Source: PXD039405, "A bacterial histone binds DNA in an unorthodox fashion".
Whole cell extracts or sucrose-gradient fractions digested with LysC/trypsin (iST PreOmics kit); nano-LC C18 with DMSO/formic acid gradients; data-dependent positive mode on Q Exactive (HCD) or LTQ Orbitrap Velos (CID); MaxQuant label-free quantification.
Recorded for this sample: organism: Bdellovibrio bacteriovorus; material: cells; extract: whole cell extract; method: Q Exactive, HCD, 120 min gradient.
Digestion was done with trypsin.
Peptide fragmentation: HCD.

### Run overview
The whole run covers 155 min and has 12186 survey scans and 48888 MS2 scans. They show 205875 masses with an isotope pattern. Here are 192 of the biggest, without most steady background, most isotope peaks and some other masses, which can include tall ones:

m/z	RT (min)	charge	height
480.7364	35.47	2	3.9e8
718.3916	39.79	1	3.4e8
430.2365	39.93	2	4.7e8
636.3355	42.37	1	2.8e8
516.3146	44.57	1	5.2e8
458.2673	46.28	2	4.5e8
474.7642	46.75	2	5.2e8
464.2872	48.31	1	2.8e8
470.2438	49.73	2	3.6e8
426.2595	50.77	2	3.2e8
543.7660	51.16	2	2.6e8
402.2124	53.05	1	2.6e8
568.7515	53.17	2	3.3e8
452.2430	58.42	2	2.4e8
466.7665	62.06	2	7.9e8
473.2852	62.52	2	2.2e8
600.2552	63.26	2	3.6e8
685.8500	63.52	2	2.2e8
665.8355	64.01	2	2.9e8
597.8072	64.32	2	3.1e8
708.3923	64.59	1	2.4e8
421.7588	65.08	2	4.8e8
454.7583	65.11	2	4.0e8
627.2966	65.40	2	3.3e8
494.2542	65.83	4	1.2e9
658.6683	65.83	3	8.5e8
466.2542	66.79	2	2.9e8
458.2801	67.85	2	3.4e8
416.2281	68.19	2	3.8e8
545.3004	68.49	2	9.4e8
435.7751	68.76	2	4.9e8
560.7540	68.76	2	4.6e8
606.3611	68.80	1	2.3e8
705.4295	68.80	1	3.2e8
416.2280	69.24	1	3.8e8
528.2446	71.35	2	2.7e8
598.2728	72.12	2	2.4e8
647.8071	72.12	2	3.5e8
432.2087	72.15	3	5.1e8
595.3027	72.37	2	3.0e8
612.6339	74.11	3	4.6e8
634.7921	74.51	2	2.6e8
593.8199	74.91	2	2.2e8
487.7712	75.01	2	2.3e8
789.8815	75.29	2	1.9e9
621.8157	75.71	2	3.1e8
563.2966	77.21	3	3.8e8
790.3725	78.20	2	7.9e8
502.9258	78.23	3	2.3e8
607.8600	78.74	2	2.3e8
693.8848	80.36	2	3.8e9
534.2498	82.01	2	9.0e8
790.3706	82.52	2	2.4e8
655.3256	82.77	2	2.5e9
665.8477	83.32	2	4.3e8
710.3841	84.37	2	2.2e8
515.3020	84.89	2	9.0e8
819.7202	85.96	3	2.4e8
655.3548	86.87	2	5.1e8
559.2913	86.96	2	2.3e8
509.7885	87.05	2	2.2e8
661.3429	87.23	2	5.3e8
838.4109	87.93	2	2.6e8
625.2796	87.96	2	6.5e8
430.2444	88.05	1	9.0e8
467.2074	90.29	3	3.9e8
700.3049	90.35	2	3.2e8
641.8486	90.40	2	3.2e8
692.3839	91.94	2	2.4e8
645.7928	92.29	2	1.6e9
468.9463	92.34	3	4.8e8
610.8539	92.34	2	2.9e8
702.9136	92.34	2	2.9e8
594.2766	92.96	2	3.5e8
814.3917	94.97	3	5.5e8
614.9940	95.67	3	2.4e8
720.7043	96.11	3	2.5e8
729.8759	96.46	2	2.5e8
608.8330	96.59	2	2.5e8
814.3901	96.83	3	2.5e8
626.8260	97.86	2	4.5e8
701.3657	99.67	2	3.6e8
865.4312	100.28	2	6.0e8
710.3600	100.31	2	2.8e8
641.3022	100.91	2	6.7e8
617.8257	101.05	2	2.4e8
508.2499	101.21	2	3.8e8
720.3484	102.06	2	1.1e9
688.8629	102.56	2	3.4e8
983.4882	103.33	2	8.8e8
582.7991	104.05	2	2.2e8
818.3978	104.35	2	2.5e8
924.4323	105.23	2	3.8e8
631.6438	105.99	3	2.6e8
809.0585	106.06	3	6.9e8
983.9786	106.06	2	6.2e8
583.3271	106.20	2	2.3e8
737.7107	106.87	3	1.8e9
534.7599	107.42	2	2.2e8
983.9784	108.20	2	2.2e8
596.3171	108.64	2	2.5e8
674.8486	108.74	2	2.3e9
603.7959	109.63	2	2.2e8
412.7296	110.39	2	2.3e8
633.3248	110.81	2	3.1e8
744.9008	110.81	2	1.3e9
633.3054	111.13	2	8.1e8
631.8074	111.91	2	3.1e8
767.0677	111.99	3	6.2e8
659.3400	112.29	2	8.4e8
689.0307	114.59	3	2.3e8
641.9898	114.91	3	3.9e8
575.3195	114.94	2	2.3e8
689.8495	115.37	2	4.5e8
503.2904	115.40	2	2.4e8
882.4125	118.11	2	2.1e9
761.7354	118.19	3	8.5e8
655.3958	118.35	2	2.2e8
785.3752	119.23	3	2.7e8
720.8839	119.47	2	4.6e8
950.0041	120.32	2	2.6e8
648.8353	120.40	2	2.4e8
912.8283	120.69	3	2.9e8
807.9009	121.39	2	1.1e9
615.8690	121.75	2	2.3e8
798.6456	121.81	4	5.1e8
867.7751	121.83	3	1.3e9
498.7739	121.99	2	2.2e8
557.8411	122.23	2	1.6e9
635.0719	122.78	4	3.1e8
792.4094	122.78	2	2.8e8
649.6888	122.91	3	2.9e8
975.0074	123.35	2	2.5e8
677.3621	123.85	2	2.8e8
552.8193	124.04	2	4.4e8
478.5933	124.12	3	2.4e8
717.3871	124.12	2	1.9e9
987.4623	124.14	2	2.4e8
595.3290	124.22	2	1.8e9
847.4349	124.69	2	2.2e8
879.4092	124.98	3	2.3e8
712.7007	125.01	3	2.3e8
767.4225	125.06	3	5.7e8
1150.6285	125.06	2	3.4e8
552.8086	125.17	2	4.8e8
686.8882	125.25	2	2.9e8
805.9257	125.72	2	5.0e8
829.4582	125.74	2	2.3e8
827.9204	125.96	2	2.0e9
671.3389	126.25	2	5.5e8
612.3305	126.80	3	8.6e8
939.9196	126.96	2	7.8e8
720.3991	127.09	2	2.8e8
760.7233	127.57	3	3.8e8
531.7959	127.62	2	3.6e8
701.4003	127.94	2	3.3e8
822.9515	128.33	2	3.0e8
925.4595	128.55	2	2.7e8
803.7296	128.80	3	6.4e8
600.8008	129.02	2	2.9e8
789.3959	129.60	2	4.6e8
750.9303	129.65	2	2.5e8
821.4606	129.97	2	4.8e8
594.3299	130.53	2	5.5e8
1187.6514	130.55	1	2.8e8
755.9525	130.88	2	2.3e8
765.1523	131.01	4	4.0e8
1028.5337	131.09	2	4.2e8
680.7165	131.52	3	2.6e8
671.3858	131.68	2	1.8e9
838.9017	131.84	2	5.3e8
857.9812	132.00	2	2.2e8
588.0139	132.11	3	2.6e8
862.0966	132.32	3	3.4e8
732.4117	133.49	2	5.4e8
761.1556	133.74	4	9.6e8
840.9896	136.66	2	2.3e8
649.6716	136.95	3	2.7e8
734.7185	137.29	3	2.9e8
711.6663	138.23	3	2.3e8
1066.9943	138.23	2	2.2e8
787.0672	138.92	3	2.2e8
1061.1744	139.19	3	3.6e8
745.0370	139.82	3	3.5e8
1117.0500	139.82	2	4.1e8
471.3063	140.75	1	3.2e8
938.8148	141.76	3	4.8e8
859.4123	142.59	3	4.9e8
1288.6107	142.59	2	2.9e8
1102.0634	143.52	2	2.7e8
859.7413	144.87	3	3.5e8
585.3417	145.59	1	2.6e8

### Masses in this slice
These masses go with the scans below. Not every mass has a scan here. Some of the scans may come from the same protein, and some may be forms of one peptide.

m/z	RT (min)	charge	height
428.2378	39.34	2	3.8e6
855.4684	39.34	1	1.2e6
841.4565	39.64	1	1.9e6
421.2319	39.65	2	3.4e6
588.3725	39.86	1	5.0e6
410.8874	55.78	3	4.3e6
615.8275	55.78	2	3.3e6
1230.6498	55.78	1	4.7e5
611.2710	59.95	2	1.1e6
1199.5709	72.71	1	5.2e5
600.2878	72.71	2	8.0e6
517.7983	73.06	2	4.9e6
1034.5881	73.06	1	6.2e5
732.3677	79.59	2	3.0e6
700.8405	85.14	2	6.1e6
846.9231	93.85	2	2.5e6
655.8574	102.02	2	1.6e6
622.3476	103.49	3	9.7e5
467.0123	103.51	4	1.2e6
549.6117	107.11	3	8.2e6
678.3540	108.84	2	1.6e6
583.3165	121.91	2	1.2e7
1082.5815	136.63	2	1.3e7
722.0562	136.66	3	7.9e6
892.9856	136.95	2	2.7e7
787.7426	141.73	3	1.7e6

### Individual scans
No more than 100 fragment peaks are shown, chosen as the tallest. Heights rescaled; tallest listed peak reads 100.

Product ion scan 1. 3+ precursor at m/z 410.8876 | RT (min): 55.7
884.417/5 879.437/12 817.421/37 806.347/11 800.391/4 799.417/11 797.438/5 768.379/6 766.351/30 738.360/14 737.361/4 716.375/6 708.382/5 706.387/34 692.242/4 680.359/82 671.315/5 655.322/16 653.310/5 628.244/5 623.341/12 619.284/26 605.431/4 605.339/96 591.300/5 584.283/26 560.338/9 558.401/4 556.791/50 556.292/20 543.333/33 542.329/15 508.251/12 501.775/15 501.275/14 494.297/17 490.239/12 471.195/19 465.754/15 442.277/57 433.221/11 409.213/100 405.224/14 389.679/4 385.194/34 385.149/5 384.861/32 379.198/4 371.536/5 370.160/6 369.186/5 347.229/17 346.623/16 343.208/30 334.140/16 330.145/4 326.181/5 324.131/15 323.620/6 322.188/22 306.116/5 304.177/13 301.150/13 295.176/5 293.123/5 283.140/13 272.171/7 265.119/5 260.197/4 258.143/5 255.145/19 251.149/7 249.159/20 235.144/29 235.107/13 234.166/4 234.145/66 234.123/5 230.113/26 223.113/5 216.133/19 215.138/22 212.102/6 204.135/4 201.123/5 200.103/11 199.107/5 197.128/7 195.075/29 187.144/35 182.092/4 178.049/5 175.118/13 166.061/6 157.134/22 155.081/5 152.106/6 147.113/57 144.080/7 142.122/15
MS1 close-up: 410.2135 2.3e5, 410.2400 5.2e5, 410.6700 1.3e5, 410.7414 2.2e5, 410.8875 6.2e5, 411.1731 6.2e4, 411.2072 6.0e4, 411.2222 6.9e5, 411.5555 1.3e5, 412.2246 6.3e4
Likeliest peptide: TQAIHGEFLSK 99%
Explained peaks: 409.213 [y7²⁺], 680.359 [y6], 234.145 [y2], 147.113 [y1], 556.791 [y10-NH3²⁺], 817.421 [y7], 230.113 [b2], 322.188 [AIH internal], 556.292 [y10-H2O²⁺], 216.133 [y2-H2O], 471.195 [HGEF internal], 494.297 [y4], 347.229 [y3], 334.140 [GEF internal], 501.775 [y9²⁺ M+1], 465.754 [y8²⁺], 324.131 [HGE internal], 501.275 [y9²⁺], 283.140 [b3-H2O], 301.150 [b3], 623.341 [y5], 799.417 [y7-H2O], 200.103 [QA internal], 251.149 [IH internal], 212.102 [b2-H2O], 201.123 [LS internal], 369.186 [b7²⁺], 884.417 [b8], 800.391 [y7-NH3], 737.361 [b7]

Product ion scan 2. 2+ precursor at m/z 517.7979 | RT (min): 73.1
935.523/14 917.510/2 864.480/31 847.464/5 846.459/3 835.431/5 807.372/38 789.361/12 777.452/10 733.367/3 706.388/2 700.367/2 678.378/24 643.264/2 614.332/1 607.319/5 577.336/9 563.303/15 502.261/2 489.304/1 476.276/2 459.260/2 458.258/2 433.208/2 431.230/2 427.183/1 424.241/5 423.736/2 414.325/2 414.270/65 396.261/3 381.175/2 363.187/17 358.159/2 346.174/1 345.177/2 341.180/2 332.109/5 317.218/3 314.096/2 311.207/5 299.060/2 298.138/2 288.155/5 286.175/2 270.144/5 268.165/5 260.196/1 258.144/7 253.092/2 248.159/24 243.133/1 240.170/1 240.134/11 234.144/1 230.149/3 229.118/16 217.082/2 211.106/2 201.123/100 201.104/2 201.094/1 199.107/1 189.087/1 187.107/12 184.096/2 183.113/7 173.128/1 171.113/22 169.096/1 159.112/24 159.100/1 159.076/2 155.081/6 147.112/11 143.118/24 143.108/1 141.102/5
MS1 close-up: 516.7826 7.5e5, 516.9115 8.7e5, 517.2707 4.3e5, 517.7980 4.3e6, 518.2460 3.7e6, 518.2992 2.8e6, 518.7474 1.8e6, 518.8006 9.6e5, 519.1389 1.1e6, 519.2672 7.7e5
Likeliest peptide: VASVTYPGLK 99%
Explained peaks: 201.123 [VT internal], 414.270 [y4], 864.480 [y8], 143.118 [a2], 159.112 [SV-CO internal], 678.378 [y6], 171.113 [b2], 935.523 [y9], 187.107 [SV internal], 240.134 [b3-H2O], 147.112 [y1], 777.452 [y7], 577.336 [y5], 258.144 [b3], 183.113 [VT-H2O internal], 155.081 [PG internal], 288.155 [SVT internal], 270.144 [SVT-H2O internal], 268.165 [PGL internal], 396.261 [y4-H2O], 317.218 [y3], 230.149 [a3], 423.736 [y8-H2O²⁺], 159.076 [AS internal], 459.260 [y9-H2O²⁺], 431.230 [YPGL internal], 917.510 [y9-H2O], 700.367 [b7-H2O], 458.258 [b5], 260.196 [y2], 169.096 [SV-H2O internal], 173.128 [VT-CO internal]
Probably mixed in: DLEDSIDTK [z=2] - 229.118 [b2], 248.159 [y2], 358.159 [b3], 363.187 [y3], 563.303 [y5], 807.372 [y7]

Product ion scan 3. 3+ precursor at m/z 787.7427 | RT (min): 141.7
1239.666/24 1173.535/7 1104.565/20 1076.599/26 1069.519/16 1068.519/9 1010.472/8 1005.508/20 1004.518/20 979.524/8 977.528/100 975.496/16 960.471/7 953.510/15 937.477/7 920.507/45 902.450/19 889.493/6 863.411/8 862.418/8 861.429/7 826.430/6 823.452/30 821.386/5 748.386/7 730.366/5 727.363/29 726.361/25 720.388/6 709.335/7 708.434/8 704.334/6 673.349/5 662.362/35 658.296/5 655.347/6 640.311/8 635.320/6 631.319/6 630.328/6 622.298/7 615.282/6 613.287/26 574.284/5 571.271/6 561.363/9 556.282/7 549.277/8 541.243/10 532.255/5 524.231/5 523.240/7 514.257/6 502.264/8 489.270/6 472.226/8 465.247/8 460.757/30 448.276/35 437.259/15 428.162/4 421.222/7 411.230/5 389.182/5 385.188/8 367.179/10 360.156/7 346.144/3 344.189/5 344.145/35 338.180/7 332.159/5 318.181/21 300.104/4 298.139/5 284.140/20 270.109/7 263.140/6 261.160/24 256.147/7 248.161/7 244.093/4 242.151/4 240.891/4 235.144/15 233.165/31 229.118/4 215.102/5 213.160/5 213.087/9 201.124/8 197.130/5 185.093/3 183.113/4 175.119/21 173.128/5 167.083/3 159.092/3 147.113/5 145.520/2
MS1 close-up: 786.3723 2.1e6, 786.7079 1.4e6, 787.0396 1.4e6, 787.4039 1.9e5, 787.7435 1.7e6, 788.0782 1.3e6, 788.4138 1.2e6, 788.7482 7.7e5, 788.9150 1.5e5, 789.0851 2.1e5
Likeliest peptide: IFGFPWTSSVYVGPDFITVTK 99%
Explained peaks: 977.528 [y9], 920.507 [y8], 448.276 [y4], 233.165 [a2], 460.757 [y8²⁺], 823.452 [y7], 1076.599 [y10], 261.160 [b2], 1239.666 [y11], 318.181 [b3], 1104.565 [b10-H2O], 367.179 [PWT-H2O internal], 561.363 [y5], 708.434 [y6], 385.188 [PWT internal], 465.247 [b4], 270.109 [GPD internal], 248.161 [y2], 748.386 [b6], 360.156 [PDF internal], 720.388 [a6], 489.270 [y9²⁺], 730.366 [b6-H2O], 574.284 [PDFIT internal], 147.113 [y1], 532.255 [FPWT internal], 159.092 [Imm-W]

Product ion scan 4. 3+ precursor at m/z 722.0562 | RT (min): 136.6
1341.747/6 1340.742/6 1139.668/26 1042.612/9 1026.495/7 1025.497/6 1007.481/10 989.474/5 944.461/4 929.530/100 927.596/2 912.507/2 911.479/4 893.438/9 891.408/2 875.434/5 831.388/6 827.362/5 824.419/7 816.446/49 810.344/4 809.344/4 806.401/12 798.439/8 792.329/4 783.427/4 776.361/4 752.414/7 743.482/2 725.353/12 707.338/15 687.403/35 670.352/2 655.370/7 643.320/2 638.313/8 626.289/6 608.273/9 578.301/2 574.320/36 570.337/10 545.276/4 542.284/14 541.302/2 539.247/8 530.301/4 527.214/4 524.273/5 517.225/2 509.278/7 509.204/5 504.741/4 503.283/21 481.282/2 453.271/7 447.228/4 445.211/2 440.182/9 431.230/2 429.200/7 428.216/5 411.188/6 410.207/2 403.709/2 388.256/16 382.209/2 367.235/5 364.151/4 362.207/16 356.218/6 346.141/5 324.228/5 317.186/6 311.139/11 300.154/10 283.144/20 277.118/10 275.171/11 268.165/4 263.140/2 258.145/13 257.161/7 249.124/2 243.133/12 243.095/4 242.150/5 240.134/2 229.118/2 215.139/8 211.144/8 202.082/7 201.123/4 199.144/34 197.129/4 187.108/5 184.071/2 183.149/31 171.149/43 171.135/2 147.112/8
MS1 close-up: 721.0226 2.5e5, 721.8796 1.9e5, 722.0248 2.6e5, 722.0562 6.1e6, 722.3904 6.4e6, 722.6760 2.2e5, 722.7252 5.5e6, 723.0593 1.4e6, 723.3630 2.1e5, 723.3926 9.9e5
Likeliest peptide: VVYFESVSNPILEIADLQK 99%
Explained peaks: 929.530 [y8], 816.446 [y7], 171.149 [a2], 574.320 [y5], 687.403 [y6], 199.144 [b2], 183.149 [PI-CO internal], 1139.668 [y10], 503.283 [y4], 283.144 [YF-CO internal], 362.207 [b3], 388.256 [y3], 707.338 [b6-H2O], 258.145 [y2-NH3], 243.133 [LE internal], 725.353 [b6], 806.401 [b7-H2O], 275.171 [y2], 311.139 [YF internal], 1007.481 [b9-H2O], 300.154 [IAD internal], 277.118 [FE internal], 570.337 [y10²⁺], 1042.612 [y9], 893.438 [b8-H2O], 440.182 [YFE internal], 211.144 [PI internal], 215.139 [LE-CO internal], 147.112 [y1], 798.439 [y7-H2O], 539.247 [VYFE internal], 638.313 [b5], 453.271 [PILE internal], 257.161 [y2-H2O], 202.082 [SN internal], 1026.495 [b9 M+1], 509.278 [b4], 824.419 [b7], 429.200 [EIAD internal], 1341.747 [y12 M+1], 356.218 [ILE internal], 1025.497 [b9], 1340.742 [y12], 242.150 [LQ internal], 428.216 [ADLQ internal], 346.141 [FES-H2O internal], 187.108 [SV internal], 324.228 [PIL internal], 364.151 [FES internal], 527.214 [YFES internal], 201.123 [DL-CO internal], 263.140 [VY internal], 912.507 [y8-NH3], 229.118 [DL internal], 481.282 [a4], 184.071 [SN-H2O internal], 410.207 [VYF internal], 249.124 [FE-CO internal]

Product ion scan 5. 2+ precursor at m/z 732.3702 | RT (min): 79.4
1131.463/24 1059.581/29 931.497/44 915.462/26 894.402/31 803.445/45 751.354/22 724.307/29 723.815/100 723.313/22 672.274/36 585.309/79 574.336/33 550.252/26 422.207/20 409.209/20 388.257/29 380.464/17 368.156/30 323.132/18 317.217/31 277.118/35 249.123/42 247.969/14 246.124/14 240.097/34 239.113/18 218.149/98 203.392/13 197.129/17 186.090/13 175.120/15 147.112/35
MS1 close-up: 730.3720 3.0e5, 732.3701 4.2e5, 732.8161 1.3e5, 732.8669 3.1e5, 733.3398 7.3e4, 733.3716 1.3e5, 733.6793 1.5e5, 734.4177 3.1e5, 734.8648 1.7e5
Likeliest peptide: FEQQQASAWAVAK 99%
Explained peaks: 218.149 [y2], 585.309 [y11-H2O²⁺], 803.445 [y8], 931.497 [y9], 249.123 [a2], 277.118 [b2], 147.112 [y1], 574.336 [y5], 317.217 [y3], 388.257 [y4]

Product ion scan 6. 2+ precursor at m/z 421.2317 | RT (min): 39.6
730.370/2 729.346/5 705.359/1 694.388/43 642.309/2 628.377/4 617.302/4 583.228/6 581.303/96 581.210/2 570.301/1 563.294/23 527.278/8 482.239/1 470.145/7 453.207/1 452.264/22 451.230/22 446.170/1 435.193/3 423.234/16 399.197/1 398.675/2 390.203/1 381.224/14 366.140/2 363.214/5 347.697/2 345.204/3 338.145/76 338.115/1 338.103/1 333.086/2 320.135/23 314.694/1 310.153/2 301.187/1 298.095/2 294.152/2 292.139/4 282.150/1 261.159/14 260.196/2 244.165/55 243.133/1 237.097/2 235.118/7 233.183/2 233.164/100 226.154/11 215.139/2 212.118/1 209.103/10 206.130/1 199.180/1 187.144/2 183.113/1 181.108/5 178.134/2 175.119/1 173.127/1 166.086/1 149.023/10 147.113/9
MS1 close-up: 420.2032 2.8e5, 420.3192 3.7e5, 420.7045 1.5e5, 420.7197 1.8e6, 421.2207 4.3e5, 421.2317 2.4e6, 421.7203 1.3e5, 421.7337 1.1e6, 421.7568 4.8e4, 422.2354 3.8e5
Likeliest peptide: FLEAHPK 99%
Explained peaks: 233.164 [a2], 581.303 [y5], 338.145 [EAH internal], 244.165 [y2], 694.388 [y6], 563.294 [y5-H2O], 320.135 [EAH-H2O internal], 452.264 [y4], 451.230 [LEAH internal], 381.224 [y3], 261.159 [b2], 226.154 [y2-H2O], 209.103 [AH internal], 147.113 [y1], 235.118 [HP internal], 363.214 [y3-H2O], 181.108 [AH-CO internal], 215.139 [LE-CO internal], 347.697 [y6²⁺], 390.203 [b3], 243.133 [LE internal], 282.150 [y5-H2O²⁺]

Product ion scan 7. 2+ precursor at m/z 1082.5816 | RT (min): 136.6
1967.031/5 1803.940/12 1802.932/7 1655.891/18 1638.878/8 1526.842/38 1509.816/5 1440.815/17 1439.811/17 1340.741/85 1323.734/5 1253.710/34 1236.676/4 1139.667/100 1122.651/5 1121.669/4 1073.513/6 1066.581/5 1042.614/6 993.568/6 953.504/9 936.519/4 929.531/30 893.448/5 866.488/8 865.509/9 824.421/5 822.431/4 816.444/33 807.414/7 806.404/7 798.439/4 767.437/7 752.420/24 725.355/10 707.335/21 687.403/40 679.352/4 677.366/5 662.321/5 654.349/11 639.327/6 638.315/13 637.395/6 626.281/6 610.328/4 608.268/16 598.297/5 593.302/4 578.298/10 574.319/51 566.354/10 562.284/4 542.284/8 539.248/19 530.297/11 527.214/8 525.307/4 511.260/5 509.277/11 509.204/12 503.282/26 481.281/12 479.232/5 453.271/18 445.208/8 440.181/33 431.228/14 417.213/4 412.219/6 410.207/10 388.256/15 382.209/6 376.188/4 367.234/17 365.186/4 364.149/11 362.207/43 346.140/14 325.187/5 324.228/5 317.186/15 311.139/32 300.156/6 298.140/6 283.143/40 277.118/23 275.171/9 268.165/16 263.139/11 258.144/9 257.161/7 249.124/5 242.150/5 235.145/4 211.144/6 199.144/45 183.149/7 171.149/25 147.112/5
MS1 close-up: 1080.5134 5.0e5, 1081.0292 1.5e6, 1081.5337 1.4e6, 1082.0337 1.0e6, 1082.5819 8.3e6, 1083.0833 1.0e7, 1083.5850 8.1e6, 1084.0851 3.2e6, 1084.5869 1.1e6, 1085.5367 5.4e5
Same neutral mass as scan 4, in a different charge state and at about the same time. The peaks in common include that scan's y4, y5, y6, y7, y8, y9, y10 and y12.
Likeliest peptide: VVYFESVSNPILEIADLQK 99%
Explained peaks: 1139.667 [y10], 1340.741 [y12], 574.319 [y5], 199.144 [b2], 362.207 [b3], 687.403 [y6], 283.143 [YF-CO internal], 1526.842 [y14], 1253.710 [y11], 816.444 [y7], 440.181 [YFE internal], 311.139 [YF internal], 929.531 [y8], 503.282 [y4], 171.149 [a2], 277.118 [FE internal], 707.335 [b6-H2O], 539.248 [VYFE internal], 1655.891 [y15], 453.271 [PILE internal], 1440.815 [y13 M+1], 1439.811 [y13], 388.256 [y3], 346.140 [FES-H2O internal], 638.315 [b5], 481.281 [a4], 364.149 [FES internal], 509.277 [b4], 263.139 [VY internal], 410.207 [VYF internal], 725.355 [b6], 566.354 [PILEI internal], 275.171 [y2], 258.144 [y2-NH3], 527.214 [YFES internal], 807.414 [b7-H2O M+1], 183.149 [PI-CO internal], 257.161 [y2-H2O], 806.404 [b7-H2O], 300.156 [IAD internal], 211.144 [PI internal], 1042.614 [y9], 637.395 [PILEIA internal], 412.219 [SNPI internal], 1509.816 [y14-NH3], 324.228 [PIL internal], 249.124 [FE-CO internal], 893.448 [b8-H2O], 242.150 [LQ internal], 147.112 [y1], 325.187 [NPI internal], 824.421 [b7], 1236.676 [y11-NH3], 235.145 [VY-CO internal], 798.439 [y7-H2O]

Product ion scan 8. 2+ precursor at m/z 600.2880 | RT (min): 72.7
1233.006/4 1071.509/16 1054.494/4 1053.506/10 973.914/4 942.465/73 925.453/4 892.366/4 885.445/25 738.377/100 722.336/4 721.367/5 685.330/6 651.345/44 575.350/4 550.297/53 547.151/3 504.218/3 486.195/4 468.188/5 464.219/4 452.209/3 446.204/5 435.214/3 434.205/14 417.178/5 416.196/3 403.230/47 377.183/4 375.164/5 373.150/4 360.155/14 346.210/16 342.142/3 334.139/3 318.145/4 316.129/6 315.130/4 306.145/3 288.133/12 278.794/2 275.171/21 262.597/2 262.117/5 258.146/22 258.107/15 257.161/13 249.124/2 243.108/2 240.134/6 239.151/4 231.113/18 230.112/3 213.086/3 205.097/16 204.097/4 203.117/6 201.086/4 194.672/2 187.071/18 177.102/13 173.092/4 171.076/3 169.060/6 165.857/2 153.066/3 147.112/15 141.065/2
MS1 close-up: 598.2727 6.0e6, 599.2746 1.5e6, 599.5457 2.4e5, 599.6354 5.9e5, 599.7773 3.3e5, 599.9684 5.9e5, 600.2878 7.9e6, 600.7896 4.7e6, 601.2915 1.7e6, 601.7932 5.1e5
Likeliest peptide: GAEGFSTFGAQK 99%
Explained peaks: 738.377 [y7], 942.465 [y9], 550.297 [y5], 403.230 [y4], 651.345 [y6], 885.445 [y8], 258.146 [y2-NH3], 275.171 [y2], 187.071 [EG internal], 231.113 [TF-H2O internal], 1071.509 [y10], 205.097 [GF internal], 346.210 [y3], 258.107 [b3], 147.112 [y1], 257.161 [y2-H2O], 177.102 [GF-CO internal], 288.133 [TFG-H2O internal], 1053.506 [y10-H2O], 316.129 [EGF-H2O internal], 169.060 [EG-H2O internal], 201.086 [AE internal], 173.092 [AE-CO internal], 315.130 [b4], 377.183 [TFGA internal], 334.139 [EGF internal], 230.112 [a3], 306.145 [TFG internal], 249.124 [TF internal]

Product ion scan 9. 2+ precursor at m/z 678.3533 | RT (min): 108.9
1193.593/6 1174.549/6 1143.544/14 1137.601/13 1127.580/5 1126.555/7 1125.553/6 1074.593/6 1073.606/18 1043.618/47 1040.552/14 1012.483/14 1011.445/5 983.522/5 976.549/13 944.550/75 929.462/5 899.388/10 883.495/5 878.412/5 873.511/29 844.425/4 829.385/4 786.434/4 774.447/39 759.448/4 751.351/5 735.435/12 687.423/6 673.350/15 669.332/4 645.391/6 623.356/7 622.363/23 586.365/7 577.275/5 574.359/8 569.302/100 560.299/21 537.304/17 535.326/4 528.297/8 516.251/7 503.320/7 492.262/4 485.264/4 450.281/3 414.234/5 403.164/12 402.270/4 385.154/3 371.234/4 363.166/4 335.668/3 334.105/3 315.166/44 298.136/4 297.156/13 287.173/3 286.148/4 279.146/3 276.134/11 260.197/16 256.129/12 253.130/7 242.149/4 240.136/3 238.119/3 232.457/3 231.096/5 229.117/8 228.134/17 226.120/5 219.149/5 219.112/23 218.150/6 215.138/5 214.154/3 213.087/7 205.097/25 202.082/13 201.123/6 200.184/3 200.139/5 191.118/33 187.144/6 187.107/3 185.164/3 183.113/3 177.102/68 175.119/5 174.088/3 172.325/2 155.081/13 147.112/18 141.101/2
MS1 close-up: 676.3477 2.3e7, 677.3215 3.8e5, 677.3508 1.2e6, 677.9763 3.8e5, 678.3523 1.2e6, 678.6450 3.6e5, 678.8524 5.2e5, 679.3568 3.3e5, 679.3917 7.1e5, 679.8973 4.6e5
Likeliest peptide: FAPGTM[Oxidation]ISFQLK 99%
Explained peaks: 569.302 [y10²⁺], 191.118 [a2], 219.112 [b2], 622.363 [y5], 560.299 [y10-H2O²⁺], 147.112 [y1], 537.304 [y10-CH4SO²⁺], 260.197 [y2], 1040.552 [y9], 1137.601 [y10], 976.549 [y9-CH4SO], 735.435 [y6], 403.164 [PGTM[Oxidation] internal], 256.129 [PGT internal], 516.251 [PGTM[Oxidation]I internal], 983.522 [y8], 226.120 [APG internal], 363.166 [SFQ internal], 371.234 [y3-NH3], 535.326 [y4], 492.262 [y8²⁺], 238.119 [PGT-H2O internal]

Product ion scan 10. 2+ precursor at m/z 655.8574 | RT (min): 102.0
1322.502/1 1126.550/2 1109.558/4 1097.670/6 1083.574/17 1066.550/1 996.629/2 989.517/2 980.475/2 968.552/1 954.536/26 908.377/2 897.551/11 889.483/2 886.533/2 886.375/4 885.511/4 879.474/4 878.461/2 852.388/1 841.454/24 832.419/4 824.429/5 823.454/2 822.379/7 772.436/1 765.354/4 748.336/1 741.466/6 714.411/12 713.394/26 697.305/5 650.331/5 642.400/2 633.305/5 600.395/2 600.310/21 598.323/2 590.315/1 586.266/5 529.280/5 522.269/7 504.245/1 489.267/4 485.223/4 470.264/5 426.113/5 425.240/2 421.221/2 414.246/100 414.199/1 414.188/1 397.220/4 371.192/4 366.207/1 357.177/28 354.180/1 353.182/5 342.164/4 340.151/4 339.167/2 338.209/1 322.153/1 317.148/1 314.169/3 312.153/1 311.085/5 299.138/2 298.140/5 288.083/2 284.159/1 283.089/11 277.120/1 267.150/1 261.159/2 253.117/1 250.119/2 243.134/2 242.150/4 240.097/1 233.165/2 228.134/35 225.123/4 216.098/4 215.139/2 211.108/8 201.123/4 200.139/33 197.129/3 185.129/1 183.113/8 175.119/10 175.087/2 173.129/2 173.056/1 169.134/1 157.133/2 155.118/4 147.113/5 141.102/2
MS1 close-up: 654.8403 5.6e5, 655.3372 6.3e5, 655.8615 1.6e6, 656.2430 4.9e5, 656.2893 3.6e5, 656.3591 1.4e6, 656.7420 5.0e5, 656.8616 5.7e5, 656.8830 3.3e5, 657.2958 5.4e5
Likeliest peptide: NLELQLADPAAR 99%
Explained peaks: 414.246 [y4], 228.134 [b2], 200.139 [a2], 357.177 [b3], 713.394 [y7], 954.536 [y9], 841.454 [y8], 600.310 [y6], 1083.574 [y10], 175.119 [y1], 211.108 [b2-NH3], 824.429 [y8-NH3], 353.182 [ELQ-H2O internal], 470.264 [b4], 397.220 [y4-NH3], 242.150 [LQ internal], 340.151 [b3-NH3], 371.192 [ELQ internal], 225.123 [LE-H2O internal], 339.167 [b3-H2O], 598.323 [b5], 243.134 [LE internal], 157.133 [LA-CO internal], 215.139 [LE-CO internal], 1066.550 [y10-NH3], 185.129 [LA internal]

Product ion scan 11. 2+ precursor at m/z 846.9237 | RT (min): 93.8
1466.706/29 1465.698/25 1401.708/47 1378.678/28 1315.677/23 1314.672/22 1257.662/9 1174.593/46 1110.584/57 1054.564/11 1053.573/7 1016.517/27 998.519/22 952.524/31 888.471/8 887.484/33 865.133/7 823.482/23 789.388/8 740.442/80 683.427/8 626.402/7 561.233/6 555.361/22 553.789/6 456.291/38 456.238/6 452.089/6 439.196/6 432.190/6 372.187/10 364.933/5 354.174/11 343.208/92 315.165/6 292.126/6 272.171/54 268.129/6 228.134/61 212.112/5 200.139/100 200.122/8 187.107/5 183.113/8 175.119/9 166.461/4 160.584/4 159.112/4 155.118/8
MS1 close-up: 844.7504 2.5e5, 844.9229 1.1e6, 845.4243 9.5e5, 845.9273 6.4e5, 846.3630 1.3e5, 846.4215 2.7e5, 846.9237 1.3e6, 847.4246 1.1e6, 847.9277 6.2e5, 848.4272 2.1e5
Likeliest peptide: NISGFGTEM[Oxidation]GGAVIAPR 99%
Explained peaks: 200.139 [a2], 343.208 [y3], 740.442 [y8], 228.134 [b2], 1110.584 [y12-CH4SO], 272.171 [y2], 1401.708 [y15-CH4SO], 1174.593 [y12], 456.291 [y4], 887.484 [y9], 952.524 [y10-CH4SO], 1466.706 [y15 M+1], 1378.678 [y14], 1016.517 [y10], 1465.698 [y15], 1315.677 [y14-CH4SO M+1], 823.482 [y9-CH4SO], 998.519 [y10-H2O], 555.361 [y5], 1314.672 [y14-CH4SO], 354.174 [b4-H2O], 372.187 [b4], 1257.662 [y13-CH4SO], 175.119 [y1], 683.427 [y7], 1053.573 [y11-CH4SO], 626.402 [y6], 315.165 [b3], 292.126 [SGF internal]

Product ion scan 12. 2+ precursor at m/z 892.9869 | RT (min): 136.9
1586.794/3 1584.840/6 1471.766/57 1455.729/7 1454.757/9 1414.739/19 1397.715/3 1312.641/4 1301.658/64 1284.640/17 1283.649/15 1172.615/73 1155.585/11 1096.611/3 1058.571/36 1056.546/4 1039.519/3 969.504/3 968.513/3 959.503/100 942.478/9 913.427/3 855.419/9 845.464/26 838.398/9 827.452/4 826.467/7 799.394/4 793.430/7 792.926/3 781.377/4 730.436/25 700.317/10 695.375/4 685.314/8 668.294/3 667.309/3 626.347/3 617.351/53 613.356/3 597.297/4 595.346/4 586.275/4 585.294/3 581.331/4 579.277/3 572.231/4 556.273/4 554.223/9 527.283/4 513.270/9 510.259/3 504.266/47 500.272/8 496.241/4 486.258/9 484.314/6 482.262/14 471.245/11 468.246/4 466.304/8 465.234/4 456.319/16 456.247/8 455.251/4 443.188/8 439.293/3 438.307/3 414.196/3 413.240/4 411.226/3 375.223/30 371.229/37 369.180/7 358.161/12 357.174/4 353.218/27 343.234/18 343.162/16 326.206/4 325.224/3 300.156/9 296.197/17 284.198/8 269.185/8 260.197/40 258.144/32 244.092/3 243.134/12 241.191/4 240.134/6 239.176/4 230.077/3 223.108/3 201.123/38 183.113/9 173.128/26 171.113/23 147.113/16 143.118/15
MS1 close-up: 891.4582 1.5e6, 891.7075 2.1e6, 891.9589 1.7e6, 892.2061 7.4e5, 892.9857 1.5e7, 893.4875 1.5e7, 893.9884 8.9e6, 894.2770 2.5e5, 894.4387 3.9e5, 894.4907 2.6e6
Likeliest peptide: LSIGLENVNDIIEDLK 99%
Explained peaks: 959.503 [y8], 1172.615 [y10], 1301.658 [y11], 1471.766 [y13], 617.351 [y5], 504.266 [y4], 260.197 [y2], 201.123 [b2], 371.229 [b4], 1058.571 [y9], 258.144 [SIG internal], 375.223 [y3], 353.218 [b4-H2O], 845.464 [y7], 173.128 [a2], 730.436 [y6], 171.113 [IG internal], 1414.739 [y12], 343.234 [a4], 296.197 [b3-H2O], 1284.640 [y11-NH3], 147.113 [y1], 343.162 [ENV internal], 456.319 [a5], 143.118 [IG-CO internal], 1283.649 [y11-H2O], 243.134 [LE internal], 358.161 [IED internal], 471.245 [DIIE internal], 1155.585 [y10-NH3], 183.113 [b2-H2O], 486.258 [y4-H2O], 942.478 [y8-NH3], 300.156 [GLE internal], 443.188 [NVND internal], 456.247 [LENV internal], 466.304 [b5-H2O], 284.198 [IGL internal], 826.467 [b8], 240.134 [SIG-H2O internal], 484.314 [b5], 1584.840 [y14], 413.240 [IGLE internal], 827.452 [y7-H2O], 595.346 [b6-H2O], 357.174 [LEN internal], 244.092 [EN internal], 414.196 [GLEN internal], 792.926 [y14²⁺], 613.356 [b6], 230.077 [ND internal], 1397.715 [y12-NH3]

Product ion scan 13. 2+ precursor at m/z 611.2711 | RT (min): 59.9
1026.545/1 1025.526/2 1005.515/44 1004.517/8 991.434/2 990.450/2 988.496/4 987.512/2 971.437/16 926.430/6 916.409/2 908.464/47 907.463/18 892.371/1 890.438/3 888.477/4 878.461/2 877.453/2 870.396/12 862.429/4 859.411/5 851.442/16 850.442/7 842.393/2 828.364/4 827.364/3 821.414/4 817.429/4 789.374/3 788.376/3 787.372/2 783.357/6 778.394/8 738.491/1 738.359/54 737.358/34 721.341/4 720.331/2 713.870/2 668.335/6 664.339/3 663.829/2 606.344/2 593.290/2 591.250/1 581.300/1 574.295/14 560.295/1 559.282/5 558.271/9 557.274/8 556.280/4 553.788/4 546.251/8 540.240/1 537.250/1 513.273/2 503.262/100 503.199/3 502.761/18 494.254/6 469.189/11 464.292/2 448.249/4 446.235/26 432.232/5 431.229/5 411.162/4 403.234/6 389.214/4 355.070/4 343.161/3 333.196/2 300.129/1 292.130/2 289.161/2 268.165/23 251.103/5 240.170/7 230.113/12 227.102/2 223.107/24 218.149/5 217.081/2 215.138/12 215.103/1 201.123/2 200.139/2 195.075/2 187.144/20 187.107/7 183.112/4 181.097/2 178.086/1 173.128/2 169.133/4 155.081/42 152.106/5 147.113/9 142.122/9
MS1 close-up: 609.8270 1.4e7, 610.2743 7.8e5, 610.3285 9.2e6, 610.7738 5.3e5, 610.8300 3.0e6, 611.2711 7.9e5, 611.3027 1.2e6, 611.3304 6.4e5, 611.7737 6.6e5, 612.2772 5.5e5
Likeliest peptide: unknown
Seems to contain ions of: LTPGIYQGGNAK [z=2] - 147.113 [y1], 215.138 [b2], 218.149 [y2], 389.214 [y4], 446.235 [y5], 574.295 [y6], 737.358 [y7], 850.442 [y8], 907.463 [y9], 1004.517 [y10]

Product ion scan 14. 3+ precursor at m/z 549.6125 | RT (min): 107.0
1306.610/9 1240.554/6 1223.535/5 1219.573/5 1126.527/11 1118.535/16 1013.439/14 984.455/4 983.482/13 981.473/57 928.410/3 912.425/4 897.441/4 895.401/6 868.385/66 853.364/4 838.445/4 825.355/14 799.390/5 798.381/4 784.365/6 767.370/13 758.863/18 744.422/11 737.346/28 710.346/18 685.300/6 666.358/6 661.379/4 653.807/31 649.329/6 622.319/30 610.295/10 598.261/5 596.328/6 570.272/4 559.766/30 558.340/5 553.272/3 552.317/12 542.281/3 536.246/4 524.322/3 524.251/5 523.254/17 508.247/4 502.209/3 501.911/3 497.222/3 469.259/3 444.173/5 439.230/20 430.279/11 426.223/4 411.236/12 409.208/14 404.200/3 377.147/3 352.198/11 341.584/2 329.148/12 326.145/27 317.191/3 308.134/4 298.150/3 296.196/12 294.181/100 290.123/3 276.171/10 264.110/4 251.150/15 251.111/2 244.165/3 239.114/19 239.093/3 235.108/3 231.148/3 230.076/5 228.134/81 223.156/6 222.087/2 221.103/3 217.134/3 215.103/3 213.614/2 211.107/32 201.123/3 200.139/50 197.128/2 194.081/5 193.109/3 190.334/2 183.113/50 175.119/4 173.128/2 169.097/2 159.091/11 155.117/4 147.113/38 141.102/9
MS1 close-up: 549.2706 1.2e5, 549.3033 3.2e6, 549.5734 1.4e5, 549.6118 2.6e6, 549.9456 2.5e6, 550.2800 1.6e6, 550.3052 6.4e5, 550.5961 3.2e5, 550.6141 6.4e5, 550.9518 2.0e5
Likeliest peptide: LNISTHLMDVNDFK 99%
Explained peaks: 294.181 [y2], 228.134 [b2], 868.385 [y7], 981.473 [y8], 200.139 [a2], 183.113 [IS-H2O internal], 147.113 [y1], 211.107 [b2-NH3], 653.807 [y11²⁺], 559.766 [y9²⁺], 622.319 [y5], 737.346 [y6], 326.145 [STH internal], 439.230 [ISTH internal], 239.114 [TH internal], 710.346 [y12²⁺], 758.863 [y13-NH3²⁺], 523.254 [y4], 1118.535 [y9], 251.150 [HL internal], 409.208 [y3], 767.370 [y13²⁺], 329.148 [DVN internal], 352.198 [THL internal], 276.171 [y2-H2O], 610.295 [y10²⁺], 1306.610 [y11], 649.329 [b6-NH3], 666.358 [b6], 223.156 [HL-CO internal], 230.076 [ND internal], 444.173 [DVND internal], 1219.573 [y10], 308.134 [STH-H2O internal], 201.123 [IS internal], 377.147 [NDF internal], 221.103 [TH-H2O internal], 215.103 [DV internal], 173.128 [IS-CO internal]

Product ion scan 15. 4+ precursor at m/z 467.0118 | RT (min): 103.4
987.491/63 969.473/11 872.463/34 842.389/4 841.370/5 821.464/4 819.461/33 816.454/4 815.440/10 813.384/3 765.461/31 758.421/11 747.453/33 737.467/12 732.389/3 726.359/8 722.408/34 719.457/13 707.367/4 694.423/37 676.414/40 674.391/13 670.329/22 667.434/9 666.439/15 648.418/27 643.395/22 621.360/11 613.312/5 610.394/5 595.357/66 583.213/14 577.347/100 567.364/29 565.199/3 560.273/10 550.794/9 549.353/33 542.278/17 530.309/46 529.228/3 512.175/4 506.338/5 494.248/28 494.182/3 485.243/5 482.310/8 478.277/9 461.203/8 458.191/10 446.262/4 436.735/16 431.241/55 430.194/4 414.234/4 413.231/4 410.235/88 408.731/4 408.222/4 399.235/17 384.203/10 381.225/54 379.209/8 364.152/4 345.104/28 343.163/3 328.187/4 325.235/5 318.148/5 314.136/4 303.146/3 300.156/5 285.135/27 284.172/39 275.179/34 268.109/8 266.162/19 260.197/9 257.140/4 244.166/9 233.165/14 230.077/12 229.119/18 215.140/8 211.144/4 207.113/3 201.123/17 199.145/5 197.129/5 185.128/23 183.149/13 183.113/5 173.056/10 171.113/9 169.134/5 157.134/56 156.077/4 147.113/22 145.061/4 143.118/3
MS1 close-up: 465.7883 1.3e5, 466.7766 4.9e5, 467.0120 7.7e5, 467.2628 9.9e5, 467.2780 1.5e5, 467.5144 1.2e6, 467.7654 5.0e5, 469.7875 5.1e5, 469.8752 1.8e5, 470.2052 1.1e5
Likeliest peptide: EIRPVVALDGGDIVFHK 99%
Explained peaks: 577.347 [b5-H2O], 595.357 [b5], 987.491 [y9], 157.134 [AL-CO internal], 431.241 [y3], 381.225 [b3-H2O], 530.309 [y4], 676.414 [b6-H2O], 284.172 [y2], 694.423 [b6], 872.463 [y8], 747.453 [b7-H2O], 765.461 [b7], 567.364 [a5], 345.104 [DGGD internal], 494.248 [y9²⁺], 285.135 [FH internal], 185.128 [AL internal], 643.395 [y5], 147.113 [y1], 266.162 [y2-H2O], 229.119 [LD internal], 542.278 [y10-NH3²⁺], 201.123 [LD-CO internal], 399.235 [b3], 436.735 [y8²⁺], 737.467 [a7], 230.077 [DGG internal], 969.473 [y9-H2O], 758.421 [y6], 815.440 [y7], 173.056 [DG internal], 384.203 [VFH internal], 550.794 [y10²⁺], 171.113 [VA internal], 478.277 [b4-H2O], 485.243 [y9-H2O²⁺], 169.134 [PV-CO internal], 197.129 [PV internal], 199.145 [VV internal], 300.156 [ALD internal], 408.222 [y7²⁺], 145.061 [DG-CO internal], 257.140 [FH-CO internal], 413.231 [y3-H2O], 328.187 [DIV internal], 143.118 [VA-CO internal], 343.163 [LDGG internal]

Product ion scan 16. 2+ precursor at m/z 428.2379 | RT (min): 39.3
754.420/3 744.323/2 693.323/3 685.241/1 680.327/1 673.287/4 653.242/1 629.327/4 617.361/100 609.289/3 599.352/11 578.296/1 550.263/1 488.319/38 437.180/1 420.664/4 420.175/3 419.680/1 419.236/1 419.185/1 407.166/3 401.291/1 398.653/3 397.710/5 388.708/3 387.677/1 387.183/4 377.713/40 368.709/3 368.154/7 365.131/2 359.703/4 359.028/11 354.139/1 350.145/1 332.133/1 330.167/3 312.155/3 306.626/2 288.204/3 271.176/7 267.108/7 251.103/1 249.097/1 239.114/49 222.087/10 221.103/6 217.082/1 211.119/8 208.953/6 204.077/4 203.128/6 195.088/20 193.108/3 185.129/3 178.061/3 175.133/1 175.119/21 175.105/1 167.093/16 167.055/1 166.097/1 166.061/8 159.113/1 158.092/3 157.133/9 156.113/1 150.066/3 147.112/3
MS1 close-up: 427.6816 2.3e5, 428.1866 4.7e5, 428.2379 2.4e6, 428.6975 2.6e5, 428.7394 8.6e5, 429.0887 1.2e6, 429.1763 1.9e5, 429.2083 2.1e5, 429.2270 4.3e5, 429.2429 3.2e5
Likeliest peptide: THESILR 99%
Explained peaks: 617.361 [y5], 239.114 [b2], 377.713 [y6²⁺], 488.319 [y4], 175.119 [y1], 599.352 [y5-H2O], 211.119 [a2], 271.176 [y2-NH3], 267.108 [HE internal], 368.154 [b3], 221.103 [b2-H2O], 330.167 [ESI internal], 158.092 [y1-NH3], 312.155 [ESI-H2O internal], 368.709 [y6-H2O²⁺], 288.204 [y2], 754.420 [y6], 419.236 [prec-H2O²⁺], 401.291 [y3], 249.097 [HE-H2O internal], 350.145 [b3-H2O], 550.263 [b5-H2O], 217.082 [ES internal], 354.139 [HES internal], 437.180 [b4-H2O]

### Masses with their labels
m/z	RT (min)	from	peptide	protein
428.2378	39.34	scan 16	THESILR	Cys/Met metabolism lyase (PLP-dependent) (Q6MN74)
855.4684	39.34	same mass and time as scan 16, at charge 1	THESILR	Cys/Met metabolism lyase (PLP-dependent) (Q6MN74)
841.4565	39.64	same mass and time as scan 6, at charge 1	FLEAHPK	Cys/Met metabolism lyase (PLP-dependent) (Q6MN74)
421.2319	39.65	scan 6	FLEAHPK	Cys/Met metabolism lyase (PLP-dependent) (Q6MN74)
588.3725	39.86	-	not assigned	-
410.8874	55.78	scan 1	TQAIHGEFLSK	Cys/Met metabolism lyase (PLP-dependent) (Q6MN74)
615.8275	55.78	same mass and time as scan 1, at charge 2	TQAIHGEFLSK	Cys/Met metabolism lyase (PLP-dependent) (Q6MN74)
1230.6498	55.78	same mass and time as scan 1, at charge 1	TQAIHGEFLSK	Cys/Met metabolism lyase (PLP-dependent) (Q6MN74)
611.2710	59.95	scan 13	not assigned	-
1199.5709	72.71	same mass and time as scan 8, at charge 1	GAEGFSTFGAQK	Cys/Met metabolism lyase (PLP-dependent) (Q6MN74)
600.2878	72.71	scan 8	GAEGFSTFGAQK	Cys/Met metabolism lyase (PLP-dependent) (Q6MN74)
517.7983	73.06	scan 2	VASVTYPGLK	Cys/Met metabolism lyase (PLP-dependent) (Q6MN74)
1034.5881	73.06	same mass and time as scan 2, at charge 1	VASVTYPGLK	Cys/Met metabolism lyase (PLP-dependent) (Q6MN74)
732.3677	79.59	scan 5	FEQQQASAWAVAK	Cys/Met metabolism lyase (PLP-dependent) (Q6MN74)
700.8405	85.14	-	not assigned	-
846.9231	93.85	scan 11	NISGFGTEM[Oxidation]GGAVIAPR	Cys/Met metabolism lyase (PLP-dependent) (Q6MN74)
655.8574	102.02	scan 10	NLELQLADPAAR	Cys/Met metabolism lyase (PLP-dependent) (Q6MN74)
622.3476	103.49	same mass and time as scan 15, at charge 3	EIRPVVALDGGDIVFHK	NifU related protein (Q6MKP7)
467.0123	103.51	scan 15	EIRPVVALDGGDIVFHK	NifU related protein (Q6MKP7)
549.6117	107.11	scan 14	LNISTHLMDVNDFK	Cys/Met metabolism lyase (PLP-dependent) (Q6MN74)
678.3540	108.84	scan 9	FAPGTM[Oxidation]ISFQLK	Cys/Met metabolism lyase (PLP-dependent) (Q6MN74)
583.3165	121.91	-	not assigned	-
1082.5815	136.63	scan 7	VVYFESVSNPILEIADLQK	Cys/Met metabolism lyase (PLP-dependent) (Q6MN74)
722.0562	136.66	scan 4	VVYFESVSNPILEIADLQK	Cys/Met metabolism lyase (PLP-dependent) (Q6MN74)
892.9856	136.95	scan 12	LSIGLENVNDIIEDLK	Cys/Met metabolism lyase (PLP-dependent) (Q6MN74)
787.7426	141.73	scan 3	IFGFPWTSSVYVGPDFITVTK	NifU related protein (Q6MKP7)

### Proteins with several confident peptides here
- Scans 1, 2, 4, 5, 6, 7, 8, 9, 10, 11, 12, 14 and 16: 12 peptides of Cys/Met metabolism lyase (PLP-dependent) (Bd1386, Q6MN74). These scans cover residues 14-24, 50-61, 139-183, 232-255, 285-314, 333-344 and 405-420 of its 426 residues.
- Scans 3 and 15: 2 peptides of NifU related protein (Bd2341, Q6MKP7). These scans cover residues 50-70 and 125-141 of its 186 residues.